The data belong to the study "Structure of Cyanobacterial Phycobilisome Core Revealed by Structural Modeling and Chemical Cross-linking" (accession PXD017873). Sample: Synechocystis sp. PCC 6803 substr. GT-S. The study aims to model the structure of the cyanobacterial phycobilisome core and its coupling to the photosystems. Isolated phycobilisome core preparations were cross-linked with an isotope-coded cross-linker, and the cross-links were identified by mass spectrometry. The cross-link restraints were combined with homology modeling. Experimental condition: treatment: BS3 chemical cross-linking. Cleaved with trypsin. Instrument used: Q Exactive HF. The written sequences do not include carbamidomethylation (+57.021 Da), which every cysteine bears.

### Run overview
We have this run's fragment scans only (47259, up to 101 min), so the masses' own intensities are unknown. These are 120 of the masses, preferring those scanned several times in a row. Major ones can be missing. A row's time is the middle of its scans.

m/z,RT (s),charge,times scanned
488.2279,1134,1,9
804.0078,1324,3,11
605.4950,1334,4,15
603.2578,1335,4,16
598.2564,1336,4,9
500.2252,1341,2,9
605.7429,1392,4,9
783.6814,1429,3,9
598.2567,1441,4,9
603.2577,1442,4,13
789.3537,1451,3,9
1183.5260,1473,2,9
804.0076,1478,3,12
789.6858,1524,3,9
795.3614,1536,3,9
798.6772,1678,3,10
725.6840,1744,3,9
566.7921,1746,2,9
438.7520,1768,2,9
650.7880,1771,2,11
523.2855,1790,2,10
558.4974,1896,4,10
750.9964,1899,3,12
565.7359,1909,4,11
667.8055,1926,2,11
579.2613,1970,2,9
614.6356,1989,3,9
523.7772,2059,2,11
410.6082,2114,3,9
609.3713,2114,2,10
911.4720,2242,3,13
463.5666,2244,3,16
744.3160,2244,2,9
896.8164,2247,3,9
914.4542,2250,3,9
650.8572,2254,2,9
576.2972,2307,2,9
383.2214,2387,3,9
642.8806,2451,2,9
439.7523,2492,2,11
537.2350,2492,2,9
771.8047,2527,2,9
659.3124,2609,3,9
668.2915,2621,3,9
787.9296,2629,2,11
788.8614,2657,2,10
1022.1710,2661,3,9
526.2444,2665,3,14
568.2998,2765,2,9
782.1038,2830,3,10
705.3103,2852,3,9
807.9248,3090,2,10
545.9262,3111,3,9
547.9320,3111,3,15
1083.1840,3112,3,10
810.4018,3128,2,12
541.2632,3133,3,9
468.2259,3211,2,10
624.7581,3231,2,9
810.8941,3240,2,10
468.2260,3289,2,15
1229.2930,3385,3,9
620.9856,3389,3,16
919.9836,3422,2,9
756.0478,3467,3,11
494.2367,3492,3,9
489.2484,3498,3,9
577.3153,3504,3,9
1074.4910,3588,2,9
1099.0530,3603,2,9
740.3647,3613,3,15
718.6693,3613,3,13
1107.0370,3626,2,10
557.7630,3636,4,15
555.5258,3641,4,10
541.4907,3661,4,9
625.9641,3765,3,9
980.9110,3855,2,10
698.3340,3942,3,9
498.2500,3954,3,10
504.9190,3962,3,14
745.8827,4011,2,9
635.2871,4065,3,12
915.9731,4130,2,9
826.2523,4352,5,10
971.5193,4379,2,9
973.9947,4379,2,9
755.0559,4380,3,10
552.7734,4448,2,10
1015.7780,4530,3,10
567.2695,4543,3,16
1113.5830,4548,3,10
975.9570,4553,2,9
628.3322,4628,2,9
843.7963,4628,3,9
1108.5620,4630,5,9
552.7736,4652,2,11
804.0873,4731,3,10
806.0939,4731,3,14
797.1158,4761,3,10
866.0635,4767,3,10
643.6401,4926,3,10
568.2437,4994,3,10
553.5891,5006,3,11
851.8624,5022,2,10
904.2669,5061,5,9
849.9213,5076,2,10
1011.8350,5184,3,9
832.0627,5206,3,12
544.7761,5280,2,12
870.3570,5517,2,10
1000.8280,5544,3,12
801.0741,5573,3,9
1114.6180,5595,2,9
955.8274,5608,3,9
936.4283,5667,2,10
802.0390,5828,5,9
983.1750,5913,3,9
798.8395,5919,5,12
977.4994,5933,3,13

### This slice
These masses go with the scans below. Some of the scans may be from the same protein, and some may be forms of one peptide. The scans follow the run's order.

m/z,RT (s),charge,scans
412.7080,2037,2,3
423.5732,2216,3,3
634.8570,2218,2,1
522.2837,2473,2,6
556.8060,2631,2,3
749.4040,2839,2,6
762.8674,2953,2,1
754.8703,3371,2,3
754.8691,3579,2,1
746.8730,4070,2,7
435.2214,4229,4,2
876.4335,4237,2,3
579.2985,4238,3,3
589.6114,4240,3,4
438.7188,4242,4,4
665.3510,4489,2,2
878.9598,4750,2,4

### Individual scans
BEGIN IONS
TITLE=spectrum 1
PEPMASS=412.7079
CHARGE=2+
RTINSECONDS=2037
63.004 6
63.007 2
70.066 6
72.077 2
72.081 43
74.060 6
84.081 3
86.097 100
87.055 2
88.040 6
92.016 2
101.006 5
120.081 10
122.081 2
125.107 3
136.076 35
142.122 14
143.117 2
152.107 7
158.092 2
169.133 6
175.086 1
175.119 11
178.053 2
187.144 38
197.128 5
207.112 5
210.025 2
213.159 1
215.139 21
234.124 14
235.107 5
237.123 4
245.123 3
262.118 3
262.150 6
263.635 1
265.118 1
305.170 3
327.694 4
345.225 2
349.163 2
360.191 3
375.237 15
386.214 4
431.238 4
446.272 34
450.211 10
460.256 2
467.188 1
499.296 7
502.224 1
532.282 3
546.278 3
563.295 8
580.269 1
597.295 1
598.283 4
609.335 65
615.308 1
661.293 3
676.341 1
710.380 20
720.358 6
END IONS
Best candidate: none found

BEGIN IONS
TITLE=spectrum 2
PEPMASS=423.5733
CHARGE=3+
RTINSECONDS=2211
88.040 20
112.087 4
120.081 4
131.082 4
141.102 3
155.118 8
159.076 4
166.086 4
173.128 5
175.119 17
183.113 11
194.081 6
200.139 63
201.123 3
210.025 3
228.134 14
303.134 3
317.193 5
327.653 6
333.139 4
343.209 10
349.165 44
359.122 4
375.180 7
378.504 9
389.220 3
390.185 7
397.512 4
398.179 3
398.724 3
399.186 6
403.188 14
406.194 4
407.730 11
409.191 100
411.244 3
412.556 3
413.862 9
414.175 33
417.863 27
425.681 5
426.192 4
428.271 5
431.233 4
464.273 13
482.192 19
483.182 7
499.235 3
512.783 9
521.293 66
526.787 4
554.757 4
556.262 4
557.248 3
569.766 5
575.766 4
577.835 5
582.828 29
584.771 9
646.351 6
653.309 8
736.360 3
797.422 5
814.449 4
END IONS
Best candidate: NINIEASVPRR (prob. 99%)
Protein: Phycobilisome rod-core linker polypeptide CpcG (cpcG, P73093)
Fragment annotation: 521.293 = y9++ | 200.139 = a2 | 175.119 = y1 | 228.134 = b2 | 464.273 = y8++ | 407.730 = y7++ | 343.209 = y6++ | 512.783 = y9-NH3++ | 428.271 = y3 | 577.835 = y10++ | 797.422 = y7-NH3 | 814.449 = y7 | 112.087 = Imm-R-NH3 | 411.244 = y3-NH3 | 398.724 = y7-H2O++

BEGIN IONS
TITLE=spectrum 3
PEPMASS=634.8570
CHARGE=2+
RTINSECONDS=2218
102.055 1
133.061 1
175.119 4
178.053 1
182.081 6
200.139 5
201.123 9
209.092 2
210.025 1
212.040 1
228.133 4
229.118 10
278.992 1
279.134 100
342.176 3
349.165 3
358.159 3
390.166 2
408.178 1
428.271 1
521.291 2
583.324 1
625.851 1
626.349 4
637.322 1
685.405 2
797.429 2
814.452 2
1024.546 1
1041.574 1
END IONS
Same neutral mass as scan 2, at another charge and at about the same time. Shared peaks include that scan's b2, y1, y3, y7 and y9++.
Best candidate: NINIEASVPRR (prob. 99%)
Protein: Phycobilisome rod-core linker polypeptide CpcG (cpcG, P73093)
Fragment annotation: 200.139 = a2 | 175.119 = y1 | 228.133 = b2 | 342.176 = b3 | 814.452 = y7 | 521.291 = y9++ | 685.405 = y6 | 797.429 = y7-NH3 | 1024.546 = y9-NH3 | 428.271 = y3 | 625.851 = precursor-H2O++ | 1041.574 = y9 | 637.322 = b6-H2O | 102.055 = Imm-E

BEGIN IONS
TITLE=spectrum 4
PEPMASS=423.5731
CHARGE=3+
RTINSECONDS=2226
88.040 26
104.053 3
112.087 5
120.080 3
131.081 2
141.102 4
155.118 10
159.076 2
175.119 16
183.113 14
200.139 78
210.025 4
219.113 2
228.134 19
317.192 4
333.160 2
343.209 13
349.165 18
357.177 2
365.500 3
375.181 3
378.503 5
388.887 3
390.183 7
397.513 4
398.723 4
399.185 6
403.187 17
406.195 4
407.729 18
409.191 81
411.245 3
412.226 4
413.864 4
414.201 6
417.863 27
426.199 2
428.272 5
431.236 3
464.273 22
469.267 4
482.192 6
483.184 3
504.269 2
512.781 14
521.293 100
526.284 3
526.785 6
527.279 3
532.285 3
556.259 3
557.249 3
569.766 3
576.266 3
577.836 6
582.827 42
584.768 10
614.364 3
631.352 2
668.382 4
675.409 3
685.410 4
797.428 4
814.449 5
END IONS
The same precursor as scan 2 and at about the same time. The peaks in common include scan 2's y1, y3, y6++, y7, y7++, y8++, y9++ and y10++.
Best candidate: NINIEASVPRR (prob. 99%)
Protein: Phycobilisome rod-core linker polypeptide CpcG (cpcG, P73093)
Fragment annotation: 521.293 = y9++ | 200.139 = a2 | 464.273 = y8++ | 228.134 = b2 | 407.729 = y7++ | 175.119 = y1 | 512.781 = y9-NH3++ | 343.209 = y6++ | 577.836 = y10++ | 428.272 = y3 | 112.087 = Imm-R-NH3 | 814.449 = y7 | 797.428 = y7-NH3 | 398.723 = y7-H2O++ | 685.410 = y6 | 668.382 = y6-NH3 | 411.245 = y3-NH3 | 357.177 = int NIE | 131.081 = int AS-CO | 159.076 = int AS

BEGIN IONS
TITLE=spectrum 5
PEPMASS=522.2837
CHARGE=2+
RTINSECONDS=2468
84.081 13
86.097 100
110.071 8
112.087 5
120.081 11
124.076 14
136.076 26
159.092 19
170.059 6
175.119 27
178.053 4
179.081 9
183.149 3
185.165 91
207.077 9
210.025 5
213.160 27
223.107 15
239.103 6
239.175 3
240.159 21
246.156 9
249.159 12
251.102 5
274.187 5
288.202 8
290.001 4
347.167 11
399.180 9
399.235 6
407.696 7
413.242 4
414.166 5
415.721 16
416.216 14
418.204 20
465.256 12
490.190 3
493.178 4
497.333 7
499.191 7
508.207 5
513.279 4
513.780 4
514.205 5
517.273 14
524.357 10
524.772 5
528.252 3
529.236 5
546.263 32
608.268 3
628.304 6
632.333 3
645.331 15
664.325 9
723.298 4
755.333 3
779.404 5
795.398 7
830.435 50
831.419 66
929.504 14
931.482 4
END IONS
Best candidate: IVWQNEVR (prob. 98%)
Protein: Phycobilisome rod-core linker polypeptide CpcG (cpcG, P73093)
Fragment annotation: 86.097 = Imm-L/I | 185.165 = a2 | 213.160 = b2 | 175.119 = y1 | 159.092 = Imm-W | 645.331 = y5 | 517.273 = y4 | 407.696 = y6-NH3++ | 399.235 = b3 | 628.304 = y5-NH3 | 274.187 = y2 | 112.087 = Imm-R-NH3 | 513.780 = precursor-H2O++ 13C | 513.279 = precursor-H2O++

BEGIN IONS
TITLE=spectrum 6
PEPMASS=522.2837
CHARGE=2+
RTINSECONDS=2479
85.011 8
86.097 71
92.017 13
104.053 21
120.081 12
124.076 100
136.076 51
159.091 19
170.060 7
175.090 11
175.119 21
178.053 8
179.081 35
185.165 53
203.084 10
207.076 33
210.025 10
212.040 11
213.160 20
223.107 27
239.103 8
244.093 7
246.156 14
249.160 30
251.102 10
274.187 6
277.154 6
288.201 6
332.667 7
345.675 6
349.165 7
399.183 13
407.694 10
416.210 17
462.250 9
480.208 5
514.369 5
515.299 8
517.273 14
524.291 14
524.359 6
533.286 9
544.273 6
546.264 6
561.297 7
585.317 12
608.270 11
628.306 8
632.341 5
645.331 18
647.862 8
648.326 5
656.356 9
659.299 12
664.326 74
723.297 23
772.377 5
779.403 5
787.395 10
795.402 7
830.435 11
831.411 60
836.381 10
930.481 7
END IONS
The same precursor as scan 5 and at about the same time. Recurring here: that scan's b2, y1, y2, y4 and y5.
Best candidate: IVWQNEVR (prob. 99%)
Protein: Phycobilisome rod-core linker polypeptide CpcG (cpcG, P73093)
Fragment annotation: 86.097 = Imm-L/I | 831.411 = y6 | 185.165 = a2 | 175.119 = y1 | 213.160 = b2 | 159.091 = Imm-W | 645.331 = y5 | 416.210 = y6++ | 517.273 = y4 | 407.694 = y6-NH3++ | 628.306 = y5-NH3 | 930.481 = y7 | 274.187 = y2

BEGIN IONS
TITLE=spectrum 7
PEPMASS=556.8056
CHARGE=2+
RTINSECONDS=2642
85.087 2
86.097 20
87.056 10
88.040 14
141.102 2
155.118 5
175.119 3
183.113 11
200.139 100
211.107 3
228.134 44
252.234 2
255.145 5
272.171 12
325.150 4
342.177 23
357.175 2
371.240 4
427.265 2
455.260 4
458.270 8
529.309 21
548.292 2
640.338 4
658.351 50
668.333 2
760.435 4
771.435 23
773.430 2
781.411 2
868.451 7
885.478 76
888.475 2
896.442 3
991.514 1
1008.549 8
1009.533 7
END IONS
Against scan 4, this peptide measures about 156.10 Da lighter. Recurring here: that scan's b2 and y1. Shifted by that mass: scan 4's y3 to 272.171 (y2 here), y6 to 529.309 (y5 here), y7 to 658.351 (y6 here).
Best candidate: NINIEASVPR (prob. 99%)
Protein: Phycobilisome rod-core linker polypeptide CpcG (cpcG, P73093)
Fragment annotation: 200.139 = a2 | 885.478 = y8 | 658.351 = y6 | 228.134 = b2 | 342.177 = b3 | 771.435 = y7 | 529.309 = y5 | 86.097 = Imm-L/I | 272.171 = y2 | 87.056 = a1 | 458.270 = y4 | 868.451 = y8-NH3 | 255.145 = y2-NH3 | 371.240 = y3 | 455.260 = b4 | 640.338 = y6-H2O | 325.150 = b3-NH3 | 211.107 = b2-NH3 | 175.119 = y1 | 357.175 = int NIE | 548.292 = precursor-NH3++ | 427.265 = a4

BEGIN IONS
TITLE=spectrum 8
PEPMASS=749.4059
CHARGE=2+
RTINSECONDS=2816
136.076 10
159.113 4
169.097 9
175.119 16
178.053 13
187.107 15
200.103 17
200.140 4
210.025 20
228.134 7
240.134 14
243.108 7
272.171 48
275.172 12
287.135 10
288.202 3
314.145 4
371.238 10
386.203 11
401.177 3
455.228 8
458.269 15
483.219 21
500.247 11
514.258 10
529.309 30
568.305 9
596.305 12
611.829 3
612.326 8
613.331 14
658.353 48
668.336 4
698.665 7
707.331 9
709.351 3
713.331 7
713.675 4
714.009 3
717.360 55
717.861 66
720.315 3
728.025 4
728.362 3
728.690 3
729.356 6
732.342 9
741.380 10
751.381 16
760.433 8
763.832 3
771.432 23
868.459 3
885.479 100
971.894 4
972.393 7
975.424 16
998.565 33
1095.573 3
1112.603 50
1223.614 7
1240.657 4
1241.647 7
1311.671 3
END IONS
Compared with scan 7, this peptide measures about 385.20 Da heavier. Recurring here: that scan's y1, y2, y3, y4, y5, y6, y7 and y8. Shifted by that mass: that scan's b2 to 613.331 (b6 here).
Best candidate: VSAQNINIEASVPR (prob. 99%)
Protein: Phycobilisome rod-core linker polypeptide CpcG (cpcG, P73093)
Fragment annotation: 885.479 = y8 | 1112.603 = y10 | 272.171 = y2 | 658.353 = y6 | 998.565 = y9 | 529.309 = y5 | 771.432 = y7 | 483.219 = b5-NH3 | 200.103 = int AQ | 175.119 = y1 | 187.107 = b2 | 458.269 = y4 | 240.134 = b3-H2O | 613.331 = b6 | 596.305 = b6-NH3 | 386.203 = b4 | 500.247 = b5 | 287.135 = int SAQ | 371.238 = y3 | 169.097 = b2-H2O | 612.326 = y11-NH3++ | 228.134 = int NI | 243.108 = int QN | 159.113 = a2 | 1240.657 = y11 | 314.145 = int AQN | 200.140 = int NI-CO | 401.177 = int SAQN | 611.829 = y11-H2O++ | 1095.573 = y10-NH3 | 868.459 = y8-NH3

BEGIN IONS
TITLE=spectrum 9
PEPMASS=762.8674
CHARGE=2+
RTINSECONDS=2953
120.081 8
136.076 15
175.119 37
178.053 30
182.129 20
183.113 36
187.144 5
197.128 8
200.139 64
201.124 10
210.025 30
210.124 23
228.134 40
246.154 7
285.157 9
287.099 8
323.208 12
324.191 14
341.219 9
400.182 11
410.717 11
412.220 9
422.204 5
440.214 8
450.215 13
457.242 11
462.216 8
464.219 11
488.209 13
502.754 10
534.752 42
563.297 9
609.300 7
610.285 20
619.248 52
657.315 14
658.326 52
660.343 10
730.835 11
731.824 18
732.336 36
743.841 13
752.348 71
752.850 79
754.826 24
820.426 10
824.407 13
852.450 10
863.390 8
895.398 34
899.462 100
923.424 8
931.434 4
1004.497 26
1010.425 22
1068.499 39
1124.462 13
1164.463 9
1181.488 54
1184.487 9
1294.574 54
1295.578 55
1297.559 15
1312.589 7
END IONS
Best candidate: LTAGNPM(ox)NFLGM(ox)AR (prob. 90%)
Protein: Phycobilisome rod-core linker polypeptide CpcG (cpcG, P73093)
Fragment annotation: 534.752 = y9++ | 1068.499 = y9 | 175.119 = y1 | 1004.497 = y9-CH4SO | 450.215 = y4 | 824.407 = y7 | 457.242 = b5 | 502.754 = y9-CH4SO++ | 563.297 = y5 | 440.214 = b5-NH3 | 120.081 = Imm-F | 197.128 = b2-H2O | 246.154 = y2 | 187.144 = a2

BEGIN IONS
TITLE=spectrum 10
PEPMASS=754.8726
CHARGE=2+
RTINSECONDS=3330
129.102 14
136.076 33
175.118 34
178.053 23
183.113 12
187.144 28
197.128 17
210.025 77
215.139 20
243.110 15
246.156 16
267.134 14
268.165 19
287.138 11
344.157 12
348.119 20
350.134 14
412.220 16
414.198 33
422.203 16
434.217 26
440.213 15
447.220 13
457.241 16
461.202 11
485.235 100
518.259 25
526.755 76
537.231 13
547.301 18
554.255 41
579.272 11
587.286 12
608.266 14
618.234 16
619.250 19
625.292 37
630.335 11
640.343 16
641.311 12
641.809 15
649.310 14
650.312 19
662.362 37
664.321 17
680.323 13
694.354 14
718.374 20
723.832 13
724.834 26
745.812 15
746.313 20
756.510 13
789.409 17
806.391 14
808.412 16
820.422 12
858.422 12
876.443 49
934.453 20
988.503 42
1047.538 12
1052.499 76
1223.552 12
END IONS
Relative to scan 9, the neutral mass is about 15.99 Da lighter. Shared peaks include scan 9's b5, y1 and y2. Moved by the same mass, divided by the ion's charge: that scan's y4 to 434.217, y5 to 547.301, y7 to 808.412, y9 to 1052.499, y9++ to 526.755.
Best candidate: LTAGNPM(ox)NFLGMAR (prob. 99%)
Protein: Phycobilisome rod-core linker polypeptide CpcG (cpcG, P73093)
Fragment annotation: 526.755 = y9++ | 1052.499 = y9 | 988.503 = y9-CH4SO | 175.118 = y1 | 187.144 = a2 | 434.217 = y4 | 215.139 = b2 | 268.165 = b3-H2O | 547.301 = y5 | 197.128 = b2-H2O | 808.412 = y7 | 457.241 = b5 | 246.156 = y2 | 243.110 = int AGN | 440.213 = b5-NH3 | 344.157 = int TAGN

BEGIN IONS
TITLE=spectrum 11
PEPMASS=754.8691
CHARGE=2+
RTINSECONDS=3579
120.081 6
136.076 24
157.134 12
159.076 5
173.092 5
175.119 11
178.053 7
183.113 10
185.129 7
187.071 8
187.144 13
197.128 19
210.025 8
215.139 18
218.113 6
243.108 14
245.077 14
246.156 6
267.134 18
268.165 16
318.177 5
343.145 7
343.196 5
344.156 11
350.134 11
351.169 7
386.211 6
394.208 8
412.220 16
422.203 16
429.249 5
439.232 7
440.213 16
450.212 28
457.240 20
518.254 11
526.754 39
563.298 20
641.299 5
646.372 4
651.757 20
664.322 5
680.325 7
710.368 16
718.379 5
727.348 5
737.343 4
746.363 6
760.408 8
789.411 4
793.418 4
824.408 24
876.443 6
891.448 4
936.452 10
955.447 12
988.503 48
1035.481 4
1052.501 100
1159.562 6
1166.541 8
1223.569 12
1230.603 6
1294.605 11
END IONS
Same precursor as scan 10, but 4 min later. A modification may sit on another residue here, which would move the fragments between the two sites. The peaks in common include scan 10's b2, b5, y1, y2, y9 and y9++.
Best candidate: LTAGNPMNFLGM(ox)AR (prob. 99%)
Protein: Phycobilisome rod-core linker polypeptide CpcG (cpcG, P73093)
Fragment annotation: 1052.501 = y9 | 988.503 = y9-CH4SO | 526.754 = y9++ | 450.212 = y4 | 824.408 = y7 | 457.240 = b5 | 563.298 = y5 | 197.128 = b2-H2O | 215.139 = b2 | 710.368 = y6 | 440.213 = b5-NH3 | 268.165 = b3-H2O | 243.108 = int AGN | 187.144 = a2 | 1223.569 = y11 | 955.447 = y8 | 175.119 = y1 | 344.156 = int TAGN | 1294.605 = y12 | 1166.541 = y10 | 760.408 = y7-CH4SO | 439.232 = b5-H2O | 343.145 = int NPM | 1159.562 = y11-CH4SO | 1230.603 = y12-CH4SO | 246.156 = y2 | 120.081 = Imm-F | 746.363 = precursor-NH3++ | 343.196 = b4 | 173.092 = int TA | 429.249 = a5 | 891.448 = y8-CH4SO | 1035.481 = y9-NH3

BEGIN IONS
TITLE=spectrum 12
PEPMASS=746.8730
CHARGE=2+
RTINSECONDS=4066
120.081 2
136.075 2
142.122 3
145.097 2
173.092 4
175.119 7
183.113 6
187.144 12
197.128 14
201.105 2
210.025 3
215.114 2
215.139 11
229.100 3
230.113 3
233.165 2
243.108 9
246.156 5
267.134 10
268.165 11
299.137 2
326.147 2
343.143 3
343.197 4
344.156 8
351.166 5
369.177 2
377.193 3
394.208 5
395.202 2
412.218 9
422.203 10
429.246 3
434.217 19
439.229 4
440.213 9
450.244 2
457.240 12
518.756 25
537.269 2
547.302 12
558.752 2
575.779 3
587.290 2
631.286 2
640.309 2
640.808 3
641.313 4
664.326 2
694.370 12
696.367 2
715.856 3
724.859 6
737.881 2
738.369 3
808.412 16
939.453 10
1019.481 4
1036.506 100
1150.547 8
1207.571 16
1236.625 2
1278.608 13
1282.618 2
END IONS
Compared with scan 11, the neutral mass is about 15.99 Da lighter. Recurring here: scan 11's b2, b4, b5, y1 and y2. Moved by the same mass: that scan's y4 to 434.217, y5 to 547.302, y6 to 694.370, y7 to 808.412, y8 to 939.453.
Best candidate: LTAGNPMNFLGMAR (prob. 99%)
Protein: Phycobilisome rod-core linker polypeptide CpcG (cpcG, P73093)
Fragment annotation: 1036.506 = y9 | 518.756 = y9++ | 434.217 = y4 | 808.412 = y7 | 1207.571 = y11 | 197.128 = b2-H2O | 1278.608 = y12 | 694.370 = y6 | 547.302 = y5 | 187.144 = a2 | 457.240 = b5 | 268.165 = b3-H2O | 215.139 = b2 | 939.453 = y8 | 440.213 = b5-NH3 | 243.108 = int AGN | 344.156 = int TAGN | 1150.547 = y10 | 175.119 = y1 | 246.156 = y2 | 439.229 = b5-H2O | 173.092 = int TA | 1019.481 = y9-NH3 | 343.197 = b4 | 343.143 = int NPM | 377.193 = y3 | 429.246 = a5 | 575.779 = y10++ | 229.100 = int PM | 230.113 = int TAG | 537.269 = b6-NH3 | 145.097 = int TA-CO | 120.081 = Imm-F | 201.105 = int PM-CO

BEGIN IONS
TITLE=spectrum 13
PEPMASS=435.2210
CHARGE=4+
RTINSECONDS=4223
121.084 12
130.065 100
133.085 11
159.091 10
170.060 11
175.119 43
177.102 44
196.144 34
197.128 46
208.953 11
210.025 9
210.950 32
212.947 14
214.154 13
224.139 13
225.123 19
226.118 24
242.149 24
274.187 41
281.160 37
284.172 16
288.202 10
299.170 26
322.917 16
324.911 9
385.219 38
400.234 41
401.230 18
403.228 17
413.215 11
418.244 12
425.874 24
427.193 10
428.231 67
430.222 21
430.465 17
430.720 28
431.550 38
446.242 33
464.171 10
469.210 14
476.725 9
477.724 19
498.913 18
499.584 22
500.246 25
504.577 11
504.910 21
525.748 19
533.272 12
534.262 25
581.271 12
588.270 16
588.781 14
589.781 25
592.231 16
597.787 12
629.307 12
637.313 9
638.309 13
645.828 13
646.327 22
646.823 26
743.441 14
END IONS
Best candidate: QLGFPQIVWQNEVR with an aluminium ion in place of three protons (+23.958 Da) (unlocalised) (prob. 90%)
Protein: Phycobilisome rod-core linker polypeptide CpcG (cpcG, P73093)
Fragment annotation: 428.231 = b4-H2O | 175.119 = y1 | 274.187 = y2 | 281.160 = b3-H2O | 446.242 = b4 | 430.720 = precursor-H2O++++ | 299.170 = b3 | 646.823 = y10++ | 534.262 = y8++ | 589.781 = y9-NH3++ | 242.149 = b2 | 477.724 = y7++ | 525.748 = y8-NH3++ | 225.123 = b2-NH3 | 469.210 = y7-NH3++ | 224.139 = b2-H2O | 638.309 = y10-NH3++ | 214.154 = a2 | 418.244 = a4 | 159.091 = Imm-W | 427.193 = y3

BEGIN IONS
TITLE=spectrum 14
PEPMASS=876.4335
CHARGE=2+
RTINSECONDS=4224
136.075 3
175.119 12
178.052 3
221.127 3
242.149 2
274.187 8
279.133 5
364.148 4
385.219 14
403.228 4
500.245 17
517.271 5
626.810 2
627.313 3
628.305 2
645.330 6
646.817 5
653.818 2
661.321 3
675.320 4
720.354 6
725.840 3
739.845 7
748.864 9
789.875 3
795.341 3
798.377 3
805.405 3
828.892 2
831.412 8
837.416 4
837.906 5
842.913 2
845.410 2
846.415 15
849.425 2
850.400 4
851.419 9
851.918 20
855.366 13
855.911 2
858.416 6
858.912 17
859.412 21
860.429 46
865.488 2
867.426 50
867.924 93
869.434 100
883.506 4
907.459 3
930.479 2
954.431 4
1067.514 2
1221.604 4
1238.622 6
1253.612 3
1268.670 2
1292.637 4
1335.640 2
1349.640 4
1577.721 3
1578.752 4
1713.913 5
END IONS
Best candidate: none found

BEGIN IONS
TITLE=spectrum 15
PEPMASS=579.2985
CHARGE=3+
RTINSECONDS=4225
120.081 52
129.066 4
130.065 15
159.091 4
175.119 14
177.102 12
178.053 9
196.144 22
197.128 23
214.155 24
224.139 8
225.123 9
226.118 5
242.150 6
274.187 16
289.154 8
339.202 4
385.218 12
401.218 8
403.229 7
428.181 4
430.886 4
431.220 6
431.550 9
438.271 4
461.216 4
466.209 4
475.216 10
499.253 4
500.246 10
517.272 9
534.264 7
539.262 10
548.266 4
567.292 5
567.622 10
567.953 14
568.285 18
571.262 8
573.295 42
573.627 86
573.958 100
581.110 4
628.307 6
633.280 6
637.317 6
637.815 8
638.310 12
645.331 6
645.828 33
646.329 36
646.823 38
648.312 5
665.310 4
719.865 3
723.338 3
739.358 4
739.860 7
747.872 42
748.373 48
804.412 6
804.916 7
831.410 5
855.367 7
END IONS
Best candidate: unknown

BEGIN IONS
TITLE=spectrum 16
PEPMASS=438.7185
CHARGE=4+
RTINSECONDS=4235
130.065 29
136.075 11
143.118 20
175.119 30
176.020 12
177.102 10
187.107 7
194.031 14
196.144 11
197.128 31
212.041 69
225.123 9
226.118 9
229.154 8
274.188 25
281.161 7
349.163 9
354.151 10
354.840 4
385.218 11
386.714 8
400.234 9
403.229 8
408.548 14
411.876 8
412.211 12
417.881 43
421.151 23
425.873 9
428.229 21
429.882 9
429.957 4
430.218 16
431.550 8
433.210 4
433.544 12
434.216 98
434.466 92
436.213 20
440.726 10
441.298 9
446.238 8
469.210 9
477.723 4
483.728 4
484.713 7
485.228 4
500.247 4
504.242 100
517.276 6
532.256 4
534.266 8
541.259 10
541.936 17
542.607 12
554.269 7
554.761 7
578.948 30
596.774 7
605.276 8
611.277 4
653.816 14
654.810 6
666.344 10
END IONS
Best candidate: none found

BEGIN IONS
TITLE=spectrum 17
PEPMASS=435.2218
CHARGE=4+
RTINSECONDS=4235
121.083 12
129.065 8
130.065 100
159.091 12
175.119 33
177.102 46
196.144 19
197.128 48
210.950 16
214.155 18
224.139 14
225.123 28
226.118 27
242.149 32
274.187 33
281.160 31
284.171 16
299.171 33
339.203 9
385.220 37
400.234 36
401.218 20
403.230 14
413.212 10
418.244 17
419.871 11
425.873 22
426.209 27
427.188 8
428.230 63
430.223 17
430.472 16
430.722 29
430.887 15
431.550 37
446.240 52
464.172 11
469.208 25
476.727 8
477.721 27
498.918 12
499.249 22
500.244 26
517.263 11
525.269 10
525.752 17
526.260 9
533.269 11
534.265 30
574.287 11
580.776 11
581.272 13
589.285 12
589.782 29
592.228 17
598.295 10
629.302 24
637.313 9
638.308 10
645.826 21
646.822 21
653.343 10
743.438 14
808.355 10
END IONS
Same precursor as scan 13 and at about the same time. The peaks in common include that scan's b3, b4, y1, y2, y3, y7++, y8++ and y10++.
Best candidate: QLGFPQIVWQNEVR and an aluminium ion in place of three protons (+23.958 Da), position not fixed by the fragments (prob. 90%)
Protein: Phycobilisome rod-core linker polypeptide CpcG (cpcG, P73093)
Fragment annotation: 428.230 = b4-H2O | 446.240 = b4 | 274.187 = y2 | 175.119 = y1 | 299.171 = b3 | 242.149 = b2 | 281.160 = b3-H2O | 534.265 = y8++ | 430.722 = precursor-H2O++++ | 589.782 = y9-NH3++ | 225.123 = b2-NH3 | 226.118 = int PQ | 477.721 = y7++ | 469.208 = y7-NH3++ | 646.822 = y10++ | 214.155 = a2 | 418.244 = a4 | 525.752 = y8-NH3++ | 224.139 = b2-H2O | 159.091 = Imm-W | 589.285 = y9-H2O++ | 598.295 = y9++ | 653.343 = b6-H2O | 638.308 = y10-NH3++ | 526.260 = b5-NH3 | 339.203 = int PQI | 427.188 = y3

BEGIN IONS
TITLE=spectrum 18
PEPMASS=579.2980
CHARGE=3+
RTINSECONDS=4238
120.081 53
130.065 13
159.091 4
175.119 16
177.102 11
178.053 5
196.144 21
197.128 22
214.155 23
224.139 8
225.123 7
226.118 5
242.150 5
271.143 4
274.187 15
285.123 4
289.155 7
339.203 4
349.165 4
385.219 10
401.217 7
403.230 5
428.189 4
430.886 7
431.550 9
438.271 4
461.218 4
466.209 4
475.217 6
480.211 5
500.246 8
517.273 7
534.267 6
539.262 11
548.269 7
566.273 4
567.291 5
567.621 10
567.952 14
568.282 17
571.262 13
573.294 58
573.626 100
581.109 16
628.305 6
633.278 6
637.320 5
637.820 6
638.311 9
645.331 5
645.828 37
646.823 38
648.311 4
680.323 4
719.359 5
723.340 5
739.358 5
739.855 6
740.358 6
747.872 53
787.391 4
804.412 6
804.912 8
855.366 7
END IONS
Best candidate: unknown

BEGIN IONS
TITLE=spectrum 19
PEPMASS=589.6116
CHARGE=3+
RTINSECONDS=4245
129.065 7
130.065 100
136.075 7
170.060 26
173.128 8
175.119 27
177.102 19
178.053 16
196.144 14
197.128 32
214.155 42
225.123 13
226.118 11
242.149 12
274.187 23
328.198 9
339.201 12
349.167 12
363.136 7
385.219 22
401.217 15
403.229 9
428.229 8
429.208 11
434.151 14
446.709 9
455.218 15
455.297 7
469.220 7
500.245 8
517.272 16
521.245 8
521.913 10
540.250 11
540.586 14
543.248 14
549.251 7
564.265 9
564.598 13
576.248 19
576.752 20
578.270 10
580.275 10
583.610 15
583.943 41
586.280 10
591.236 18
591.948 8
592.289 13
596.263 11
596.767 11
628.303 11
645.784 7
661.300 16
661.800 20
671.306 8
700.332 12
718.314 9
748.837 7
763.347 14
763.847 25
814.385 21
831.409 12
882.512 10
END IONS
Best candidate: none found

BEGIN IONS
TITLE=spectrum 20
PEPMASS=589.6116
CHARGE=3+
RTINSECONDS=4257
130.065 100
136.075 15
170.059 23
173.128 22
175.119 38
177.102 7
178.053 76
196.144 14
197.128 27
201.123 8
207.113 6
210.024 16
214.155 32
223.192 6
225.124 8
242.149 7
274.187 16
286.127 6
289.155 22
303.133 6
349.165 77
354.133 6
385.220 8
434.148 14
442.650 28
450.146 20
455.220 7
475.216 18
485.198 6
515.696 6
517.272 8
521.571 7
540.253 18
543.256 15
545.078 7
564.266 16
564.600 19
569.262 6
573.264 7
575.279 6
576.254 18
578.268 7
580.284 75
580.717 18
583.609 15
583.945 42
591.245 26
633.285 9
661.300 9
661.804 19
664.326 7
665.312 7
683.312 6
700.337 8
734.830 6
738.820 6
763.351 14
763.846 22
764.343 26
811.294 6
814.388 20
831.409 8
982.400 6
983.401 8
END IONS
Best candidate: unknown

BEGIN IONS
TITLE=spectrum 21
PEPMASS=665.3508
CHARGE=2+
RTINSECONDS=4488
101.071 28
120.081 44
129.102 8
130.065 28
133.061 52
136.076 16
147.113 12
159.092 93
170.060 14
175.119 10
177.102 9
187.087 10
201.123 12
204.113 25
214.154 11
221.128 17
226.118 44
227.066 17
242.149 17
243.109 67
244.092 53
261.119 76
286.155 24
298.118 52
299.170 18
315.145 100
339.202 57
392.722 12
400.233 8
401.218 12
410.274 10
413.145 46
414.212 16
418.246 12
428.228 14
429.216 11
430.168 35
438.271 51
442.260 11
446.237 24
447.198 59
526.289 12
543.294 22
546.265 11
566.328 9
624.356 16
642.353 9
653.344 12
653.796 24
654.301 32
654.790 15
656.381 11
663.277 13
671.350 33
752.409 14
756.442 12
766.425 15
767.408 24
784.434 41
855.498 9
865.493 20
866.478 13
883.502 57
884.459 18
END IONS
Relative to scan 13, the neutral mass is about 408.17 Da lighter. The peaks in common include scan 13's b2, b3 and b4.
Best candidate: QLGFPQIVWQN (prob. 99%)
Protein: Phycobilisome rod-core linker polypeptide CpcG (cpcG, P73093)
Fragment annotation: 315.145 = int WQ | 159.092 = Imm-W | 261.119 = y2 | 243.109 = y2-H2O | 447.198 = y3 | 339.202 = int PQI | 883.502 = b8 | 244.092 = y2-NH3 | 133.061 = y1 | 438.271 = int PQIV | 226.118 = int PQ | 120.081 = Imm-F | 784.434 = b7 | 430.168 = y3-NH3 | 671.350 = b6 | 101.071 = a1 | 446.237 = b4 | 286.155 = int VW | 767.408 = b7-NH3 | 543.294 = b5 | 865.493 = b8-H2O | 884.459 = y7 | 299.170 = b3 | 242.149 = b2 | 414.212 = int VWQ | 766.425 = b7-H2O | 752.409 = int PQIVWQ | 428.228 = b4-H2O | 866.478 = b8-NH3 | 756.442 = a7 | 653.344 = b6-H2O | 418.246 = a4 | 214.154 = a2 | 546.265 = y4 | 429.216 = b4-NH3

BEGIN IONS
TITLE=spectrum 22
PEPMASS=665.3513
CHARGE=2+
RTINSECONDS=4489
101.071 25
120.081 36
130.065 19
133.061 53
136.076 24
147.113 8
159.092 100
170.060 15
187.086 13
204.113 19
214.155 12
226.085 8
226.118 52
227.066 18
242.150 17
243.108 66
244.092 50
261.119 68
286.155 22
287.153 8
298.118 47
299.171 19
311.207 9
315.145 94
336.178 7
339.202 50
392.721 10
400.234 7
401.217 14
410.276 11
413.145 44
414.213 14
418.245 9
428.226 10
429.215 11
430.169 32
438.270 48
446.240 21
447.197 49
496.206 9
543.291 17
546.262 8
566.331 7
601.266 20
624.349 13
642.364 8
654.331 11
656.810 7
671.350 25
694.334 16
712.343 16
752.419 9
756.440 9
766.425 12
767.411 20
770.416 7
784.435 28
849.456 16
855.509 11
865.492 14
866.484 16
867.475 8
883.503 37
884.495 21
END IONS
The same precursor as scan 21 and at about the same time. The peaks in common include scan 21's b5, b6, b7, b8, y1, y2, y3 and y4.
Best candidate: QLGFPQIVWQN (prob. 99%)
Protein: Phycobilisome rod-core linker polypeptide CpcG (cpcG, P73093)
Fragment annotation: 159.092 = Imm-W | 315.145 = int WQ | 261.119 = y2 | 243.108 = y2-H2O | 133.061 = y1 | 226.118 = int PQ | 339.202 = int PQI | 244.092 = y2-NH3 | 447.197 = y3 | 438.270 = int PQIV | 883.503 = b8 | 120.081 = Imm-F | 430.169 = y3-NH3 | 784.435 = b7 | 101.071 = a1 | 671.350 = b6 | 286.155 = int VW | 446.240 = b4 | 767.411 = b7-NH3 | 299.171 = b3 | 543.291 = b5 | 242.150 = b2 | 866.484 = b8-NH3 | 865.492 = b8-H2O | 414.213 = int VWQ | 624.349 = int PQIVW | 214.155 = a2 | 766.425 = b7-H2O | 429.215 = b4-NH3 | 855.509 = a8 | 428.226 = b4-H2O | 756.440 = a7 | 418.245 = a4 | 546.262 = y4

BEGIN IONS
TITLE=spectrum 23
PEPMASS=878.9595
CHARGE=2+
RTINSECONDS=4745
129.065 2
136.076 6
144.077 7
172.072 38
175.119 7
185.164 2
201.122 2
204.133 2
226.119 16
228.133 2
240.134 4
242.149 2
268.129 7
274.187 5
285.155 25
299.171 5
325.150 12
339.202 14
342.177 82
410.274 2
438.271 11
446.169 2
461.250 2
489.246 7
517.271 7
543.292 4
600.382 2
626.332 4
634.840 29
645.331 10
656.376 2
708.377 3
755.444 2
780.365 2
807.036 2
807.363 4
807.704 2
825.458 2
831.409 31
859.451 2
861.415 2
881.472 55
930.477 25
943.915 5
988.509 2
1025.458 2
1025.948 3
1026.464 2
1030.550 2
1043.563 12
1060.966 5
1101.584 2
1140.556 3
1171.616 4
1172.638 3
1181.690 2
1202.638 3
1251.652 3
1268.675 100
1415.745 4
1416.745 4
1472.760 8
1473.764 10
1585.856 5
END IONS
Compared with scan 5, the neutral mass is about 713.35 Da heavier. Recurring here: scan 5's y1, y2, y4 and y5.
Best candidate: (carb)-QLGFPQIVWQNEVR (prob. 90%)
Protein: Phycobilisome rod-core linker polypeptide CpcG (cpcG, P73093)
Fragment annotation: 1268.675 = y10 | 342.177 = b3 | 172.072 = b1 | 831.409 = y6 | 634.840 = y10++ | 285.155 = b2 | 930.477 = y7 | 226.119 = int PQ | 339.202 = int PQI | 1043.563 = y8 | 325.150 = b3-NH3 | 438.271 = int PQIV | 645.331 = y5 | 1473.764 = y12 13C | 1472.760 = y12 | 175.119 = y1 | 517.271 = y4 | 268.129 = b2-NH3 | 489.246 = b4 | 144.077 = a1 | 274.187 = y2 | 1585.856 = y13 | 1415.745 = y11 | 1416.745 = y11 13C | 626.332 = y10-NH3++ | 1171.616 = y9 | 708.377 = y11++ | 1251.652 = y10-NH3 | 242.149 = int QI | 461.250 = a4

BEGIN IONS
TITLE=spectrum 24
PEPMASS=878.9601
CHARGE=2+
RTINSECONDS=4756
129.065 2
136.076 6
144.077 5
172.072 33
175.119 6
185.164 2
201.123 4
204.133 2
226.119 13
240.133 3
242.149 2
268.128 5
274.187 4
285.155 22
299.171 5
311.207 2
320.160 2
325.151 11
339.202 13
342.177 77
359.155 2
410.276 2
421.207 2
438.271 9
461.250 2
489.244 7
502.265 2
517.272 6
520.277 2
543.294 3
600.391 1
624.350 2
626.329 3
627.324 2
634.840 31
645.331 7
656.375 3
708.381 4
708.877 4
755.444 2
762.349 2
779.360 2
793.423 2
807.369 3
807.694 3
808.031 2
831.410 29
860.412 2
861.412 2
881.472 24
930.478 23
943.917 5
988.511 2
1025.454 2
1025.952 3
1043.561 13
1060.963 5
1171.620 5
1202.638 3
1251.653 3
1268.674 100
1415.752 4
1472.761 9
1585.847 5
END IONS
Same precursor as scan 23 and at about the same time. The peaks in common include scan 23's y8, y9, y10, y10++, y11, y11++, y12 and y13.
Best candidate: (carb)-QLGFPQIVWQNEVR (prob. 90%)
Protein: Phycobilisome rod-core linker polypeptide CpcG (cpcG, P73093)
Fragment annotation: 1268.674 = y10 | 342.177 = b3 | 172.072 = b1 | 634.840 = y10++ | 831.410 = y6 | 930.478 = y7 | 285.155 = b2 | 1043.561 = y8 | 226.119 = int PQ | 339.202 = int PQI | 325.151 = b3-NH3 | 438.271 = int PQIV | 1472.761 = y12 | 645.331 = y5 | 489.244 = b4 | 517.272 = y4 | 175.119 = y1 | 268.128 = b2-NH3 | 1585.847 = y13 | 144.077 = a1 | 1171.620 = y9 | 708.877 = y11++ 13C | 1415.752 = y11 | 708.381 = y11++ | 274.187 = y2 | 626.329 = y10-NH3++ | 1251.653 = y10-NH3 | 461.250 = a4 | 624.350 = int PQIVW | 627.324 = y5-H2O | 793.423 = y13++ | 242.149 = int QI

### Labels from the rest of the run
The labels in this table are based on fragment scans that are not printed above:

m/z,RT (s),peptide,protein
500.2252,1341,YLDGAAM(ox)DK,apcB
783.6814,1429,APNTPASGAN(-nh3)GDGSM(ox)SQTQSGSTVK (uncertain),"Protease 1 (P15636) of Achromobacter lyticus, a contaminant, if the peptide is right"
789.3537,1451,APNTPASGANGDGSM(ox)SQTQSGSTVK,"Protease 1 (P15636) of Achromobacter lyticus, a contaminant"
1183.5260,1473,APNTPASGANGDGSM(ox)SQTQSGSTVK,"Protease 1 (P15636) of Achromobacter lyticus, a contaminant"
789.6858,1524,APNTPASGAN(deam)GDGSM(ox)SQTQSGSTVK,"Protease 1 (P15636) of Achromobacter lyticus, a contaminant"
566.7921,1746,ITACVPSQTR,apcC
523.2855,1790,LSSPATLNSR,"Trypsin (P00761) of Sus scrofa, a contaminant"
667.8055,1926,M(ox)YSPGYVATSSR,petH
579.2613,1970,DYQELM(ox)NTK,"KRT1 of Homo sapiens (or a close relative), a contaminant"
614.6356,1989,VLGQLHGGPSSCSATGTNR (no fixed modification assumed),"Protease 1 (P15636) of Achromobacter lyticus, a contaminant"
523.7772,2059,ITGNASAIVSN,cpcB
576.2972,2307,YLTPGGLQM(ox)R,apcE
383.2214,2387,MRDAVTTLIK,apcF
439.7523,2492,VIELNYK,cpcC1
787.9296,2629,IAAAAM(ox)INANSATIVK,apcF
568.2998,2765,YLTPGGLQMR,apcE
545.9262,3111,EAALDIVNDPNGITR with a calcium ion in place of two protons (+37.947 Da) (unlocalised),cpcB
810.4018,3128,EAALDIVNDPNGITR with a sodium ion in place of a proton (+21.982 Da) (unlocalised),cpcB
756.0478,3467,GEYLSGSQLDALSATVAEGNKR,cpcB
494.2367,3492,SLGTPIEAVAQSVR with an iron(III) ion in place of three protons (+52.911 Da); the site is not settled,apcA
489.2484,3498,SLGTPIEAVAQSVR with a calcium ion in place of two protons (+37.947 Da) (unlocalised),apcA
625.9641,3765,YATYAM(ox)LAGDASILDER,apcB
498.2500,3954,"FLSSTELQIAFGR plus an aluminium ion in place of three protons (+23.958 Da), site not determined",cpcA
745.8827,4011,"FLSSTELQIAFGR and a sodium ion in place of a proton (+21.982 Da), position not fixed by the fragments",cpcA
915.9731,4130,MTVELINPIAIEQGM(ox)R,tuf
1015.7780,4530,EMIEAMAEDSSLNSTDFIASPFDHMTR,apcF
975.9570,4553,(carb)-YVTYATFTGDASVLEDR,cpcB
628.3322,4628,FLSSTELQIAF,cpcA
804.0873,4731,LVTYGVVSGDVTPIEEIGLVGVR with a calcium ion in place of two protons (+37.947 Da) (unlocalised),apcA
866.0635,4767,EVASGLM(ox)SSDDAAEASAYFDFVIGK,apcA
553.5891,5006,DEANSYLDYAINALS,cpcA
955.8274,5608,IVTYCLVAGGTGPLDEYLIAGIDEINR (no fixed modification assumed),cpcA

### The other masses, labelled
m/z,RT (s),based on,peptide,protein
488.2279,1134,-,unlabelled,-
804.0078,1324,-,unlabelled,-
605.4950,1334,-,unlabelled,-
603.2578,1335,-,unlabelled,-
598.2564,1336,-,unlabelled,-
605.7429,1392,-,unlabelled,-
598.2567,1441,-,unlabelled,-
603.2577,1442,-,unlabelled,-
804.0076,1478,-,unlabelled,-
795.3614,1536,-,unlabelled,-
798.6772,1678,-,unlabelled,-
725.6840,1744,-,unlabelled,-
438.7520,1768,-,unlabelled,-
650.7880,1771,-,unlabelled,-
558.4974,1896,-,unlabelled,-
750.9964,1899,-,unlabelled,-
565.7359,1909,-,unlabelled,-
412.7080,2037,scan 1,unlabelled,-
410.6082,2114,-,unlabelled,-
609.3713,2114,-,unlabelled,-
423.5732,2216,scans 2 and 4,NINIEASVPRR,cpcG
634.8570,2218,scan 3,NINIEASVPRR,cpcG
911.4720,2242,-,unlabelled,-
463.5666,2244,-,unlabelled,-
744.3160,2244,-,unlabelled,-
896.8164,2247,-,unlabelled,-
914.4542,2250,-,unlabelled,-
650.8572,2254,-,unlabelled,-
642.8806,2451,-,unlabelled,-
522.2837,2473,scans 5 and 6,IVWQNEVR,cpcG
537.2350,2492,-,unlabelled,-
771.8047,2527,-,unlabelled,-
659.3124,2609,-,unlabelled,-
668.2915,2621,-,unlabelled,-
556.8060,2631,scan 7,NINIEASVPR,cpcG
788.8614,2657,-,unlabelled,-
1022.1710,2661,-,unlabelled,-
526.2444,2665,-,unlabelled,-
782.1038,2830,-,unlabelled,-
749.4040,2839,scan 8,VSAQNINIEASVPR,cpcG
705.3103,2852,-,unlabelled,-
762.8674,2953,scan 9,LTAGNPM(ox)NFLGM(ox)AR,cpcG
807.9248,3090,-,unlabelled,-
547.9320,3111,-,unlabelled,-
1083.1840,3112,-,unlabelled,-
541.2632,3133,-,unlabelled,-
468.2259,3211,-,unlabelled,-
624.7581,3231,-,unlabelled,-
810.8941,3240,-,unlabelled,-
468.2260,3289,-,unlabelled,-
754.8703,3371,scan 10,LTAGNPM(ox)NFLGMAR,cpcG
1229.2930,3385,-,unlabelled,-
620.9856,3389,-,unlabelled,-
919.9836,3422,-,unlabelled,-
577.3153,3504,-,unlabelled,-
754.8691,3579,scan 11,LTAGNPMNFLGM(ox)AR,cpcG
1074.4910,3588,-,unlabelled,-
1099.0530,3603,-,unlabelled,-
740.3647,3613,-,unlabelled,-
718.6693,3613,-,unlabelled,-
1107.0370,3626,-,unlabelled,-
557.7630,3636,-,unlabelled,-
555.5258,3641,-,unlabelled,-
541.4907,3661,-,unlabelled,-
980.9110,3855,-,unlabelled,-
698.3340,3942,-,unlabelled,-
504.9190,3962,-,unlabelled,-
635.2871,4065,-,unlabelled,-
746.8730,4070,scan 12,LTAGNPMNFLGMAR,cpcG
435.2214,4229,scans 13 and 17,QLGFPQIVWQNEVR with an aluminium ion in place of three protons (+23.958 Da) (unlocalised),cpcG
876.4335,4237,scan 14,unlabelled,-
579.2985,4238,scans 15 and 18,unlabelled,-
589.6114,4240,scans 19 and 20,unlabelled,-
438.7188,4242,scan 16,unlabelled,-
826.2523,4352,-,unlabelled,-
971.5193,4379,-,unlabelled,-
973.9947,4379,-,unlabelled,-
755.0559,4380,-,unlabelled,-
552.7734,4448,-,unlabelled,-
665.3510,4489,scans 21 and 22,QLGFPQIVWQN,cpcG
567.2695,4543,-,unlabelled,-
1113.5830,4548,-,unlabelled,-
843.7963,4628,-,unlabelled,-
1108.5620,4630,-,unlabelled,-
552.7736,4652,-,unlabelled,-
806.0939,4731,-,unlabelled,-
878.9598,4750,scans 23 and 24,(carb)-QLGFPQIVWQNEVR,cpcG
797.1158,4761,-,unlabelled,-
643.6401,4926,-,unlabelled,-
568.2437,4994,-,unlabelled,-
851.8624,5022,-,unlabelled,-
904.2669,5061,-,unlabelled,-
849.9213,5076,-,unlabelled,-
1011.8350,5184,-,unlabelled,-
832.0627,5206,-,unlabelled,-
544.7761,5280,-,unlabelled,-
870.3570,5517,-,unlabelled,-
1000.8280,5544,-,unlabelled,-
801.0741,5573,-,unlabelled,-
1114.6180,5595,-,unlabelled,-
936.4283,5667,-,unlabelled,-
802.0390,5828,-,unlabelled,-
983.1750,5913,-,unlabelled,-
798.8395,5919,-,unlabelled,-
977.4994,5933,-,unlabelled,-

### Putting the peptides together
- Scans 2, 3, 4, 5, 6, 7, 8, 9, 10, 11, 12, 13, 17, 21, 22, 23 and 24: 7 peptides of Phycobilisome rod-core linker polypeptide CpcG (cpcG, P73093). These scans cover residues 188-201, 210-223 and 235-249 of its 249 residues.